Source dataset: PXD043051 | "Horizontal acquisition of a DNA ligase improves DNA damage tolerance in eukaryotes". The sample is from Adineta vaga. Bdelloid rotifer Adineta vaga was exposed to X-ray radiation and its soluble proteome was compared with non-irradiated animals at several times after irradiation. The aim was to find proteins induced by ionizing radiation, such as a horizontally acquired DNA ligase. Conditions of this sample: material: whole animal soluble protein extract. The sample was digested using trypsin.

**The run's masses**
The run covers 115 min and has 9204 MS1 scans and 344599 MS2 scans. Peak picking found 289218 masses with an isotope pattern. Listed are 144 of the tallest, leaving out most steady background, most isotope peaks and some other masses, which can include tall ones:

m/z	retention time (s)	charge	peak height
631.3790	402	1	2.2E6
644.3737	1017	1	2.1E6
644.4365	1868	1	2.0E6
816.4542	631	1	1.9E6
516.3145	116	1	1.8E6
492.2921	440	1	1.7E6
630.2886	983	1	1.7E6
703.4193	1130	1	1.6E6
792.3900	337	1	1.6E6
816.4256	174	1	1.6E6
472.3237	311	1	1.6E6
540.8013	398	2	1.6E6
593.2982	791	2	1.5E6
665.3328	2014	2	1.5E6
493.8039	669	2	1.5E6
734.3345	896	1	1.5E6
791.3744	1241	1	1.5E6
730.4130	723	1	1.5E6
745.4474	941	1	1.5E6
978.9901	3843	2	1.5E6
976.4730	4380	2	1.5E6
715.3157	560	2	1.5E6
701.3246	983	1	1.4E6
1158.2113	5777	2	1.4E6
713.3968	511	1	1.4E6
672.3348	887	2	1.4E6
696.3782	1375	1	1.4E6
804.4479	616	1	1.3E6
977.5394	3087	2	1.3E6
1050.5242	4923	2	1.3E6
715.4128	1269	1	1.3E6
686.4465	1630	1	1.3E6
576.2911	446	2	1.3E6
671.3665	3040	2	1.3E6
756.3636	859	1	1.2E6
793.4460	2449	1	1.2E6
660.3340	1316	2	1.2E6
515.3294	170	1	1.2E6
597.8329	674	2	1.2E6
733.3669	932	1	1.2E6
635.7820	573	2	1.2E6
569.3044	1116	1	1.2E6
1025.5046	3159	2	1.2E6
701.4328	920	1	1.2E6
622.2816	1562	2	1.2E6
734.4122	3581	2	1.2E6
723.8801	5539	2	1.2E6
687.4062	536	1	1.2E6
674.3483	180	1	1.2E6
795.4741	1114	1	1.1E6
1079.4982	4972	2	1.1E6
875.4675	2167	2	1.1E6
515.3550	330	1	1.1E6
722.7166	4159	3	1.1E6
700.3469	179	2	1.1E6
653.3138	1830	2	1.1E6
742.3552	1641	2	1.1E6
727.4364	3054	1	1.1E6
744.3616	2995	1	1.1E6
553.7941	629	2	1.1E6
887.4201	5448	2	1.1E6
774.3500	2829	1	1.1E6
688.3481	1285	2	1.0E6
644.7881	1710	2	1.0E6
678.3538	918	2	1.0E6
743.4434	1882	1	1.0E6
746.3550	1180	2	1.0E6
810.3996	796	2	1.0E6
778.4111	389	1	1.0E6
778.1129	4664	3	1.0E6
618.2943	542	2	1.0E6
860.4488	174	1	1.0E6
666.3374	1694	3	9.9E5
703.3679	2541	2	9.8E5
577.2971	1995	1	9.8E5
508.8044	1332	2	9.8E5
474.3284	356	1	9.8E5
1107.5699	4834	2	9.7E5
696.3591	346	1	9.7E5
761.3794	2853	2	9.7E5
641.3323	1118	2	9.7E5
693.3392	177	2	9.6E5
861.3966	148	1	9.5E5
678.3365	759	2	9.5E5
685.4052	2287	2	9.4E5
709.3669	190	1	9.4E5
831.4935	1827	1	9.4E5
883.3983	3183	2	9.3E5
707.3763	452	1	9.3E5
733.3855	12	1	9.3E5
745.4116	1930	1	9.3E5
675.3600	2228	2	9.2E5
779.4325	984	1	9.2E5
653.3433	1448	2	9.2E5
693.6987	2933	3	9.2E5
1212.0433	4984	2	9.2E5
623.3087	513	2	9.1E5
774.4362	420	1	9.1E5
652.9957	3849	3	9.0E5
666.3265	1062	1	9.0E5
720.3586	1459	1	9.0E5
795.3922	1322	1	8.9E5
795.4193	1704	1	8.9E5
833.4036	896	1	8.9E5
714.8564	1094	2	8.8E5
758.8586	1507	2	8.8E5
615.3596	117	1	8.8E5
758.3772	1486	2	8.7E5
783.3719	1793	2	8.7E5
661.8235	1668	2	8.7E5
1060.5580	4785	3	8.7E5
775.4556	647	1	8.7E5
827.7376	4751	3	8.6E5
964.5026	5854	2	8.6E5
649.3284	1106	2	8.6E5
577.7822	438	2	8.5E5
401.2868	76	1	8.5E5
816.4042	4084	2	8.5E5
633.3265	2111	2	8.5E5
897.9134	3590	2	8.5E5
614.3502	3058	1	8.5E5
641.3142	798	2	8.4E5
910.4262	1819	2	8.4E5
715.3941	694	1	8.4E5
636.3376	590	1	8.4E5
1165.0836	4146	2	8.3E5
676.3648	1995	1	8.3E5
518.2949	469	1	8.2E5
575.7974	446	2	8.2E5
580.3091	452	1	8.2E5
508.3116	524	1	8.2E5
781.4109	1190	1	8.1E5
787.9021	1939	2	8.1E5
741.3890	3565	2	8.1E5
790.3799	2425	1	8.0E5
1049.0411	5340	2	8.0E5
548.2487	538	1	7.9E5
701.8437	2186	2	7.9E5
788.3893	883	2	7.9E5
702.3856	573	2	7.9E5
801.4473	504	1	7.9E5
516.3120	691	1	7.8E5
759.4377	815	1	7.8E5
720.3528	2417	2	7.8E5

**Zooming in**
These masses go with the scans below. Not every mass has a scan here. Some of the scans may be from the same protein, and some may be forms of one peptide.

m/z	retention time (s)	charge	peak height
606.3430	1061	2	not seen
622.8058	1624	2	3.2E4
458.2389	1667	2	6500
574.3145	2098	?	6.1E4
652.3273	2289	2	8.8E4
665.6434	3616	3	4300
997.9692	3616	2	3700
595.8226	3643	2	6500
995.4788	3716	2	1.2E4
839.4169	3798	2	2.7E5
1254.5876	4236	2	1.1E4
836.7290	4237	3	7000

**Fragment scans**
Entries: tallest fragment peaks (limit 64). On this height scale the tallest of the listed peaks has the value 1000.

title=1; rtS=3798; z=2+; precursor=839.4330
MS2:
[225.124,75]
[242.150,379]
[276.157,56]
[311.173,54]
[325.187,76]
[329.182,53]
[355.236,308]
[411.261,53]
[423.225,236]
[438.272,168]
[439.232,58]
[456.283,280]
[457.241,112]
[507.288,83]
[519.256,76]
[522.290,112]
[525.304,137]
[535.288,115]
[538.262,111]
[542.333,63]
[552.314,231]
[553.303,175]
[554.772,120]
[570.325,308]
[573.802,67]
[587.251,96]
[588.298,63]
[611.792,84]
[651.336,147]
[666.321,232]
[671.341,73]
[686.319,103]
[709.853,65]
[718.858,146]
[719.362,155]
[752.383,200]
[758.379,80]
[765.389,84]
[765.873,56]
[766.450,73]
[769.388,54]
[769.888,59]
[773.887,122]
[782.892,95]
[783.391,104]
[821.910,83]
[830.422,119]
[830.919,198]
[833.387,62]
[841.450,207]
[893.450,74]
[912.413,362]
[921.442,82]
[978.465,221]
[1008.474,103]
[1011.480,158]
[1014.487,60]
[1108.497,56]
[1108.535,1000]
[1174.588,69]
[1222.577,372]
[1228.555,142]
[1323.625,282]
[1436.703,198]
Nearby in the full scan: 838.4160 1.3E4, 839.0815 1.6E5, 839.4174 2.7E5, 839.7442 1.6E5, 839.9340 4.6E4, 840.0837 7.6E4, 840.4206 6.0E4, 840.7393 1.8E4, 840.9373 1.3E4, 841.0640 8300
Identified fragments: 276.16 y2 +EK, 423.23 y3 +F, 522.29 y4 +V, 651.34 y5 +E, 752.38 y6 +T, 912.41 y7 +C(+57.02), 1011.48 y8 +V, 1108.54 y9 +P, 554.77 y9++, 1222.58 y10 +N, 611.79 y10++, 1323.63 y11 +T, 1436.70 y12 +L, 718.86 y12++, 782.89 y13++ +Q, 242.15 b2 +IQ, 355.24 b3 +L, 456.28 b4 +T, 570.33 b5 +N, 766.45 b7 +PV, 709.85 y12-H2O++, 773.89 y13-H2O++, 225.12 b2-NH3, 438.27 b4-H2O, 552.31 b5-H2O, 553.30 b5-NH3, 542.33 a5, 830.42 parent-H2O++, 830.92 parent-NH3++, 311.17 int(NPV), 329.18 int(LTN), 457.24 int(QLTN), 587.25 int(PVC(+57.02)TE), 686.32 int(PVC(+57.02)TEV), 719.36 y12++ M+1, 783.39 y13++ M+1
Suggested sequence: IQLTNPVC(+57.02)TEVFEK
ID confidence: 75%

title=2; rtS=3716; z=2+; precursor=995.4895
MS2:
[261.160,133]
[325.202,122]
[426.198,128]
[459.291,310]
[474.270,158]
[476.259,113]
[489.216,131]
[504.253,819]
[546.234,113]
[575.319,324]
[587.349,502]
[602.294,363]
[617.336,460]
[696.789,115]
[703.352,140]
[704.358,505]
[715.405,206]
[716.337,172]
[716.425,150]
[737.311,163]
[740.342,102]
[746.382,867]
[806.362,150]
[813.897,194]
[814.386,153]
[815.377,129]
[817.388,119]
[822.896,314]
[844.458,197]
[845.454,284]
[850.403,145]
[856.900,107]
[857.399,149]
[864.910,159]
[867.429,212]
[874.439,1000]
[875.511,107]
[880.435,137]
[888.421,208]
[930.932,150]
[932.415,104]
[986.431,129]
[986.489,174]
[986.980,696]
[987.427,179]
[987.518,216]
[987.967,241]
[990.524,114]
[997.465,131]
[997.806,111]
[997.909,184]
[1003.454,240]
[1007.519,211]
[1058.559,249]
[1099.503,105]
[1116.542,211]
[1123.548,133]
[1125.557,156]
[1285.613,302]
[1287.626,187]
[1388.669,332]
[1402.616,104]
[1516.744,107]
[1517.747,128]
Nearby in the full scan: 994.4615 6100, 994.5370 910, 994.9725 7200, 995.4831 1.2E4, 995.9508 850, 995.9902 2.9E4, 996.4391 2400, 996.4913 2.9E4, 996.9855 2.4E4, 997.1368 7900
Identified fragments: 504.25 y4, 617.34 y5 +L, 746.38 y6 +E, 874.44 y7 +Q, 987.52 y8 +L, 1058.56 y9 +A, 1287.63 y11 +ND, 1388.67 y12 +T, 1516.74 y13 +Q, 822.90 y14++ +Q, 888.42 y15++ +M, 602.29 b5, 703.35 b6 +T, 817.39 b7 +N, 932.42 b8 +D, 1003.45 b9 +A, 1116.54 b10 +L, 857.40 y7-NH3, 813.90 y14-H2O++, 814.39 y14-NH3++, 986.43 b9-NH3, 1099.50 b10-NH3, 986.49 parent-H2O++, 986.98 parent-NH3++, 489.22 int(MQQT), 1517.75 y13 M+1
Suggested sequence: TLMQQTNDALQELNNTR
ID confidence: 99%

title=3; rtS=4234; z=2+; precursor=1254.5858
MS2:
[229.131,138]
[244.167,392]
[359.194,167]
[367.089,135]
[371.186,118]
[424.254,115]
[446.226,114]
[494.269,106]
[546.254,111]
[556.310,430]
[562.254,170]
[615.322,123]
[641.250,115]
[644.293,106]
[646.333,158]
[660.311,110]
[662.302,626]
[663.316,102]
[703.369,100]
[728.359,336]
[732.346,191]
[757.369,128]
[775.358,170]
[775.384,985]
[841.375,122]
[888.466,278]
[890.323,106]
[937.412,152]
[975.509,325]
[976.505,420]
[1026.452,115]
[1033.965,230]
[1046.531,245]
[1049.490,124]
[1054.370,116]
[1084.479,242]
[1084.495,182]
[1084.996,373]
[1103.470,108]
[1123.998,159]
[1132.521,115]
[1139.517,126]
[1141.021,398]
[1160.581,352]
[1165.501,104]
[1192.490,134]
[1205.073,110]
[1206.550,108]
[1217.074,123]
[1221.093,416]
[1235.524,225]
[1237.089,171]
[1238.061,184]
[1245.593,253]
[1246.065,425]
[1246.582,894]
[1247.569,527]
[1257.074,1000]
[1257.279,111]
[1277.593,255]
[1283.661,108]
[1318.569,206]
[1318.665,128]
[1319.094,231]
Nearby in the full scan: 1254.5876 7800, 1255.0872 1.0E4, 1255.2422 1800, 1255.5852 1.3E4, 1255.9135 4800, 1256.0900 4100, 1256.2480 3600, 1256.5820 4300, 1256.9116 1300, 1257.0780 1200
Identified fragments: 244.17 y2 +PK, 359.19 y3 +D, 446.23 y4 +S, 662.30 y6 +TD, 775.38 y7 +I, 888.47 y8 +I, 975.51 y9 +S, 1046.53 y10 +A, 1160.58 y11 +N, 1033.97 y19++, 1084.48 y20++ +T, 1141.02 y21++ +L, 1205.07 y22++ +Q, 556.31 b5, 728.36 b7 +N(+0.98)G, 1235.52 b11, 644.29 y6-H2O, 757.37 y7-H2O, 1132.52 y21-NH3++, 424.25 b4-H2O, 1245.59 parent-H2O++, 1246.07 parent-NH3++
Suggested sequence: VQLTNN(+0.98)GNDDYINASIITDSDPK
ID confidence: 85%
Other possibilities: VQLTN(+0.98)NGNDDYINASIITDSDPK (prob. 10%)

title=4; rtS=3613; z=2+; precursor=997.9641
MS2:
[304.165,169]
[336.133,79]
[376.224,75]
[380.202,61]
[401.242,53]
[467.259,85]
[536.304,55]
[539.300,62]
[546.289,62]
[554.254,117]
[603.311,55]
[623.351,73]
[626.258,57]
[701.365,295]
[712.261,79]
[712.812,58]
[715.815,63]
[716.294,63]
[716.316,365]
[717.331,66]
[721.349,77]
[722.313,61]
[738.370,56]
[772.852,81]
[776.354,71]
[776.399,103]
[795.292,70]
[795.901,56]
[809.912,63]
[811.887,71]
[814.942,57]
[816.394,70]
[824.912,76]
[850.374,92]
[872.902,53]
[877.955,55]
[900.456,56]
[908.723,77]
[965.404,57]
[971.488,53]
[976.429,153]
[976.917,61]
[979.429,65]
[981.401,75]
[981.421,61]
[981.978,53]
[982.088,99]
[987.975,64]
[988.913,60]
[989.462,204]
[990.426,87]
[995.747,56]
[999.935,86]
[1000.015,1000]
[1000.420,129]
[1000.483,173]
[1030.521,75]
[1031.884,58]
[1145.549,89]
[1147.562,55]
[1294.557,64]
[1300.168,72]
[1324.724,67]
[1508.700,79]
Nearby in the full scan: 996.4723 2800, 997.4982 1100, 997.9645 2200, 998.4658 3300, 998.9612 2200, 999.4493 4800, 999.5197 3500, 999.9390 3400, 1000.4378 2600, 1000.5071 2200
Identified fragments: none made
Suggested sequence: unidentified

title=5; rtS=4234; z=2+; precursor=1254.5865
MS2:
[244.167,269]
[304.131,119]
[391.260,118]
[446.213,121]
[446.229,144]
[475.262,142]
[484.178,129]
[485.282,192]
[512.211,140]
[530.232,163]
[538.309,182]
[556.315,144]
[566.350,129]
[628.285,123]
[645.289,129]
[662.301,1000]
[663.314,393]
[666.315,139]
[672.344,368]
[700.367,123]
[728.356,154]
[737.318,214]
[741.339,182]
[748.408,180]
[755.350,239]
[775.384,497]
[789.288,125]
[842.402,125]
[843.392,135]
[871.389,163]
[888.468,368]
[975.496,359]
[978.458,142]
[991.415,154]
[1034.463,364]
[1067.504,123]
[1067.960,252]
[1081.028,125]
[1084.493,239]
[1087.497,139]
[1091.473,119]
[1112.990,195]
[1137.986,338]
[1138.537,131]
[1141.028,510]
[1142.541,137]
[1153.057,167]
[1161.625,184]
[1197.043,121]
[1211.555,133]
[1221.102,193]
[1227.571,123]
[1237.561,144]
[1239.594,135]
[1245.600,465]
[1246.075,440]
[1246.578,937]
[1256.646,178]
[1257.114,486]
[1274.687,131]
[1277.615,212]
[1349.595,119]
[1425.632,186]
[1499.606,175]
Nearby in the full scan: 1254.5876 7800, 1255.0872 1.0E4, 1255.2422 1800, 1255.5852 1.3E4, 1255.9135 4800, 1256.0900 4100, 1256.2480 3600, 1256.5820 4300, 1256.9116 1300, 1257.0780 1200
Same precursor as scan 3 and at about the same time. Recurring here: scan 3's y2, y4, y6, y7, y8, y9, y20++ and y21++.
Identified fragments: 244.17 y2 +PK, 446.23 y4 +SD, 662.30 y6 +TD, 775.38 y7 +I, 888.47 y8 +I, 975.50 y9 +S, 1084.49 y20++, 1141.03 y21++ +L, 556.32 b5, 728.36 b7 +N(+0.98)G, 842.40 b8 +N, 1256.65 y12-NH3, 538.31 b5-H2O, 700.37 a7, 1245.60 parent-H2O++, 1246.08 parent-NH3++, 1246.58 parent-NH3++ M+1
Suggested sequence: VQLTNN(+0.98)GNDDYINASIITDSDPK
ID confidence: 75%
Other possibilities: VQLTNNGN(+0.98)DDYINASIITDSDPK (prob. 10%); VQLTN(+0.98)NGNDDYINASIITDSDPK (prob. 5%)

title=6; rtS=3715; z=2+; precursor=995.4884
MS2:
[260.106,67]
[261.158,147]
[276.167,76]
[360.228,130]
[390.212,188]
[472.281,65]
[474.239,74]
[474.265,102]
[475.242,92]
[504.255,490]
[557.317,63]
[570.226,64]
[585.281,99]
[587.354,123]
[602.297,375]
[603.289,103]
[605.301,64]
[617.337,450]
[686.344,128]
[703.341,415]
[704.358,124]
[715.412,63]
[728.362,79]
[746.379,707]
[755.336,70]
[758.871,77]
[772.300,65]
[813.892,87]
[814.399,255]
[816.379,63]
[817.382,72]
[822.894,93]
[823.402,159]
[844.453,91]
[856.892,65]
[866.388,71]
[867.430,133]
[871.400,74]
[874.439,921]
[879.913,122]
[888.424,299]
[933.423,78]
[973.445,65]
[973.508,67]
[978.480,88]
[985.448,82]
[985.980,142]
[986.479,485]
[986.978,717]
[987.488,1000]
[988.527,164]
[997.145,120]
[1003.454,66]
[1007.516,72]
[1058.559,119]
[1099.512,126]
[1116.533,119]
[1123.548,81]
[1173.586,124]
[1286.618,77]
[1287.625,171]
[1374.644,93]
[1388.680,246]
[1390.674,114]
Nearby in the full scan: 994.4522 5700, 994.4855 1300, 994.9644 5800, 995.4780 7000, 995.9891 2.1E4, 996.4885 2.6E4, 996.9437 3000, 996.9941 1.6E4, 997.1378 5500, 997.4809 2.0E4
The same precursor as scan 2 and at about the same time. Recurring here: that scan's y5, y6, y7, y9, y11, y12, y14++ and y15++.
Identified fragments: 276.17 y2 +TR, 390.21 y3 +N, 504.26 y4 +N, 617.34 y5 +L, 746.38 y6 +E, 874.44 y7 +Q, 1058.56 y9 +AL, 1173.59 y10 +D, 1287.63 y11 +N, 1388.68 y12 +T, 758.87 y13++ +Q, 822.89 y14++ +Q, 888.42 y15++ +M, 474.24 b4, 602.30 b5 +Q, 703.34 b6 +T, 817.38 b7 +N, 1003.45 b9 +DA, 1116.53 b10 +L, 728.36 y6-H2O, 813.89 y14-H2O++, 814.40 y14-NH3++, 879.91 y15-NH3++, 985.45 b9-H2O, 1099.51 b10-NH3, 986.48 parent-H2O++, 986.98 parent-NH3++, 260.11 int(MQ), 823.40 y14++ M+1, 987.49 parent-NH3++ M+1
Suggested sequence: TLMQQTNDALQELNNTR
ID confidence: 99%

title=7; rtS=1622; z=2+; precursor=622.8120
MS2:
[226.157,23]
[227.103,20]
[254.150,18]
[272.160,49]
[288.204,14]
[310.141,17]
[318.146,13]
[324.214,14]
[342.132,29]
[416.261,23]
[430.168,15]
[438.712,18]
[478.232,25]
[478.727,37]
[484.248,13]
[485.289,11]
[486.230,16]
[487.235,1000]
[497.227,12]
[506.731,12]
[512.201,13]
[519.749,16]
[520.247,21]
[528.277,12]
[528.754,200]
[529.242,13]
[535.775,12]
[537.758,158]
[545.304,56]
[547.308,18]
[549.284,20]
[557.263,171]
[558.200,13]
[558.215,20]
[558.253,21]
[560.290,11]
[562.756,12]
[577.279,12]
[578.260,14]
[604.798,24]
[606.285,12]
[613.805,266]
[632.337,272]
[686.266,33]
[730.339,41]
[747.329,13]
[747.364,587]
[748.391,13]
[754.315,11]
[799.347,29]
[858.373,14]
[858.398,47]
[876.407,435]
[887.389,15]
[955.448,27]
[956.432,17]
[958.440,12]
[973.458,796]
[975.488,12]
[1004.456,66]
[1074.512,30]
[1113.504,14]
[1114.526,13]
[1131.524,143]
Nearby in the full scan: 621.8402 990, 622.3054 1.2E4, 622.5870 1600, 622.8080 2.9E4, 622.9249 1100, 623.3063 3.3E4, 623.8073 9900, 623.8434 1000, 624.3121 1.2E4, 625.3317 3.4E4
Identified fragments: 288.20 y2 +LR, 416.26 y3 +Q, 545.30 y4 +E, 632.34 y5 +S, 747.36 y6 +D, 876.41 y7 +E, 438.71 y7++, 973.46 y8 +P, 487.24 y8++, 1074.51 y9 +T, 537.76 y9++, 1131.52 y10 +G, 272.16 b3 +LGT, 528.28 y4-NH3, 730.34 y6-NH3, 858.40 y7-H2O, 955.45 y8-H2O, 956.43 y8-NH3, 478.23 y8-H2O++, 528.75 y9-H2O++, 529.24 y9-NH3++, 557.26 y10-H2O++, 254.15 b3-H2O, 613.81 parent-H2O++, 227.10 int(PE), 342.13 int(PED), 686.27 int(PEDSEQ)
Suggested sequence: LGTPEDSEQLR
ID confidence: 99%

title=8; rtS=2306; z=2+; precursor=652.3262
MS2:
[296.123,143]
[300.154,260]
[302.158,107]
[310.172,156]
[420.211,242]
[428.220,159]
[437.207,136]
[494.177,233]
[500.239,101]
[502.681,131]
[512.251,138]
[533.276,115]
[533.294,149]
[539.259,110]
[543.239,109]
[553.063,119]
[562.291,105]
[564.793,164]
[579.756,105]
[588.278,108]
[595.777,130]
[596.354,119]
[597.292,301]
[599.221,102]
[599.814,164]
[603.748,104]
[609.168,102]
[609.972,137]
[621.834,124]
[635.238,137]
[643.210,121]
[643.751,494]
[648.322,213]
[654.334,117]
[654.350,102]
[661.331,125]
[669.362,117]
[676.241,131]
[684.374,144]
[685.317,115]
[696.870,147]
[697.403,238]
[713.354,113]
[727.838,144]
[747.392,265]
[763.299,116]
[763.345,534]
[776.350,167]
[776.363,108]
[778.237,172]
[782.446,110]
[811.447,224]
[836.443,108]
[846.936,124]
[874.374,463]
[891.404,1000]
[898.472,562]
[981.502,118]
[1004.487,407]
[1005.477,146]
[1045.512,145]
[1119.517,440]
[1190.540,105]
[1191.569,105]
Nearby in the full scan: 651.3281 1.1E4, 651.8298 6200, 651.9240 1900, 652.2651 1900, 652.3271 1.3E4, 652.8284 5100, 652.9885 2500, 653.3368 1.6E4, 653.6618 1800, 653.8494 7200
Identified fragments: 420.21 y4, 533.29 y5 +I, 648.32 y6 +D, 763.35 y7 +D, 891.40 y8 +Q, 1004.49 y9 +I, 1119.52 y10 +D, 1190.54 y11 +A, 595.78 y11++, 300.15 b3 +LAD, 874.37 y8-NH3, 437.21 y8-H2O++
Suggested sequence: LADIQDDIGSEK
ID confidence: 99%

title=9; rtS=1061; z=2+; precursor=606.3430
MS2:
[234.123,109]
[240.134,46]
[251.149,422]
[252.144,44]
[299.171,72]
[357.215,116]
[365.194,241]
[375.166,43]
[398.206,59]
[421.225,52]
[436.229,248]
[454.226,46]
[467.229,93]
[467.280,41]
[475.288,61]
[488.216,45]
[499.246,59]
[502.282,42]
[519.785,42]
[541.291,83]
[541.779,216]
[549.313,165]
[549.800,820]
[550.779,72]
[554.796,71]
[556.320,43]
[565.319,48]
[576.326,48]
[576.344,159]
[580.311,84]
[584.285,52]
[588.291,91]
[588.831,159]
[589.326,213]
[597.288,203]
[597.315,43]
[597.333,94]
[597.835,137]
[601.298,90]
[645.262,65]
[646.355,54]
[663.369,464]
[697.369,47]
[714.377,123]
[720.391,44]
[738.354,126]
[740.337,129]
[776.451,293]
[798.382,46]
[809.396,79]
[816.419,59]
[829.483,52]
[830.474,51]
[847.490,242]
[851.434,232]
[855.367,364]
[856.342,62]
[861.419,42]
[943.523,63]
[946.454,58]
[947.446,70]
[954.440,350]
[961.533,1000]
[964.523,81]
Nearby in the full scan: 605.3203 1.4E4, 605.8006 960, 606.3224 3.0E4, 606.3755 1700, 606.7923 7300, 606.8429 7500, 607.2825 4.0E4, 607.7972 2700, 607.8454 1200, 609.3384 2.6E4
Identified fragments: 475.29 y4, 663.37 y6 +ST, 776.45 y7 +I, 847.49 y8 +A, 961.53 y9 +N, 549.80 y10++ +H, 251.15 b2 +LH, 365.19 b3 +N, 436.23 b4 +A, 549.31 b5 +I, 851.43 b8 +STN, 964.52 b9 +L, 829.48 y8-H2O, 943.52 y9-H2O, 541.29 y10-NH3++, 597.33 parent-H2O++, 597.84 parent-NH3++, 299.17 int(NAI)
Suggested sequence: LHNAISTNLTK
ID confidence: 99%

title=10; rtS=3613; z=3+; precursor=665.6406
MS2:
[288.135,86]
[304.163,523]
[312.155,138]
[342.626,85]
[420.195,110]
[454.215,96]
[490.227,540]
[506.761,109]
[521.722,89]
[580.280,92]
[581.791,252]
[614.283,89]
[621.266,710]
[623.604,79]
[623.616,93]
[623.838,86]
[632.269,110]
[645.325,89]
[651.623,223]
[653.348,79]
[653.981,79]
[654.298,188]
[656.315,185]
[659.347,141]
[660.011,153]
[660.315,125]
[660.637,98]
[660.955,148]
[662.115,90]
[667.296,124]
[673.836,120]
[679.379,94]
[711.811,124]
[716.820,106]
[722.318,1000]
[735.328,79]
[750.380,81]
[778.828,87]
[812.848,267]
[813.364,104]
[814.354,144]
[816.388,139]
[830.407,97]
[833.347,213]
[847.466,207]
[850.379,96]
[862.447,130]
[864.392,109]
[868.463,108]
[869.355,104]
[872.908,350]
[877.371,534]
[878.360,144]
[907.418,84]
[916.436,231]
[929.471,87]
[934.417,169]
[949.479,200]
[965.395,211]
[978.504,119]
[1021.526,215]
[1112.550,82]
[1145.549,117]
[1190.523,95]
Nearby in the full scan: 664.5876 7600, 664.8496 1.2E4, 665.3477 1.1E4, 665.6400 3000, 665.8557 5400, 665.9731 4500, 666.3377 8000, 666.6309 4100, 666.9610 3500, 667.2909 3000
Identified fragments: none made
Suggested sequence: none found

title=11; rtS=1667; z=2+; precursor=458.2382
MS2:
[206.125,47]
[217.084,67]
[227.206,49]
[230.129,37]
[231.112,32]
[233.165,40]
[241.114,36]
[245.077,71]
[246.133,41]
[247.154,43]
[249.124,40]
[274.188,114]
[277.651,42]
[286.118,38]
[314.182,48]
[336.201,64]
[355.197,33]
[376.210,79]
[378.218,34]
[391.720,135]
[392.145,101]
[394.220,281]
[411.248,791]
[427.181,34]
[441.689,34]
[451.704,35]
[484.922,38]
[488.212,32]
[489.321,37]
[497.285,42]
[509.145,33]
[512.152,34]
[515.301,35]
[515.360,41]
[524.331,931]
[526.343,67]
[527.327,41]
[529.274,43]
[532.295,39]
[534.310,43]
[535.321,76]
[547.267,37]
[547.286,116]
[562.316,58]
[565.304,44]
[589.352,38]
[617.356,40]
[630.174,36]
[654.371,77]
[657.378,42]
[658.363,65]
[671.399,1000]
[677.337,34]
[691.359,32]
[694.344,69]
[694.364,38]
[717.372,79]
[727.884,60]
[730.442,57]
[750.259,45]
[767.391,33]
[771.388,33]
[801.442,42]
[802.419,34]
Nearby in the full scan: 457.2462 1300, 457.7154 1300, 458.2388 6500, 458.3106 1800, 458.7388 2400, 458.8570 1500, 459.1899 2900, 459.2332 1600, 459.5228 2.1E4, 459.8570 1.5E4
Identified fragments: 274.19 y2 +VR, 411.25 y3 +H, 524.33 y4 +I, 671.40 y5 +F, 336.20 y5++, 245.08 b2 +DE, 392.15 b3 +F, 394.22 y3-NH3, 654.37 y5-NH3, 391.72 y6-H2O++, 217.08 a2, 497.29 int(FIHV)
Suggested sequence: DEFIHVR
ID confidence: 90%

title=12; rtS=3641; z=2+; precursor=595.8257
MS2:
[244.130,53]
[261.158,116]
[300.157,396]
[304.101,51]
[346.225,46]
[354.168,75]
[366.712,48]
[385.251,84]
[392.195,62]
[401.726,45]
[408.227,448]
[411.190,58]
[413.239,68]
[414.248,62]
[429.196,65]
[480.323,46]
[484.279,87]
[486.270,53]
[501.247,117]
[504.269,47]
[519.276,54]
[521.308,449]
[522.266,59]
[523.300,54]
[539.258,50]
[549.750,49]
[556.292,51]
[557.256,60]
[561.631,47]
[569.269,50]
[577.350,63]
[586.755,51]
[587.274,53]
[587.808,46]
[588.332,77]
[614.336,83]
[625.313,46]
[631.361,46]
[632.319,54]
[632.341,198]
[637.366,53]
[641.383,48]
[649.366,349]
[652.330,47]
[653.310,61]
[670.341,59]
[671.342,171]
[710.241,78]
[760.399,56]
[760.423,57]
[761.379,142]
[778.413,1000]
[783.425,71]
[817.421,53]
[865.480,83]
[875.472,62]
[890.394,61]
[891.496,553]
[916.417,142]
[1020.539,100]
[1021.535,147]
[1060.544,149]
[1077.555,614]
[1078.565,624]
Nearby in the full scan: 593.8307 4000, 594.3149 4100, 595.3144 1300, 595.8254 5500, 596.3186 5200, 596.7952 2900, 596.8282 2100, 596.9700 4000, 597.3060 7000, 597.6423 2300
Identified fragments: 261.16 y2 +NK, 408.23 y3 +F, 521.31 y4 +L, 649.37 y5 +Q, 778.41 y6 +E, 891.50 y7 +I, 1020.54 y8 +E, 1077.56 y9 +G, 300.16 b3 +LGE, 413.24 b4 +I, 670.34 b6 +EQ, 783.43 b7 +L, 244.13 y2-NH3, 632.34 y5-NH3, 760.40 y6-H2O, 761.38 y6-NH3, 1060.54 y9-NH3, 652.33 b6-H2O, 653.31 b6-NH3, 429.20 int(GEIE), 484.28 int(IEQL), 1078.57 y9 M+1
Suggested sequence: LGEIEQLFNK
ID confidence: 99%

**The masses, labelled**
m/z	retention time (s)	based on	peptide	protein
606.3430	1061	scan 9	LHNAISTNLTK	t-SNARE coiled-coil homology domain-containing protein (A0A815EKP7)
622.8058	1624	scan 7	LGTPEDSEQLR	t-SNARE coiled-coil homology domain-containing protein (A0A815EKP7)
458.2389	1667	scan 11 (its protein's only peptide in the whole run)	DEFIHVR	Galactokinase (A0A814LEJ9) (rests on one peptide)
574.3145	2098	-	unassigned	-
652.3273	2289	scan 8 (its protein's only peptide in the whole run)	LADIQDDIGSEK	Uncharacterized protein (A0A813ZA33) (rests on one peptide)
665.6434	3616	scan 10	unassigned	-
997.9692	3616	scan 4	unassigned	-
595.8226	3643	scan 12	LGEIEQLFNK	t-SNARE coiled-coil homology domain-containing protein (A0A815EKP7)
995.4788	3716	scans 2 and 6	TLMQQTNDALQELNNTR	t-SNARE coiled-coil homology domain-containing protein (A0A815EKP7)
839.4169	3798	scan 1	IQLTNPVC(+57.02)TEVFEK (uncertain)	-
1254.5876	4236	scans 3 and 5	VQLTNN(+0.98)GNDDYINASIITDSDPK (site uncertain)	a variant or close relative of Receptor-type tyrosine-protein phosphatase N2 (A0A813TBM1)
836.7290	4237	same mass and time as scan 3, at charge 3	VQLTNN(+0.98)GNDDYINASIITDSDPK (site uncertain)	a variant or close relative of Receptor-type tyrosine-protein phosphatase N2 (A0A813TBM1)

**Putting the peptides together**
- Scans 2, 6, 7, 9 and 12: 4 peptides of t-SNARE coiled-coil homology domain-containing protein (XAT740_LOCUS29502, A0A815EKP7, Adineta ricciae). These scans cover residues 32-42, 57-67, 79-95 and 446-455 of its 557 residues.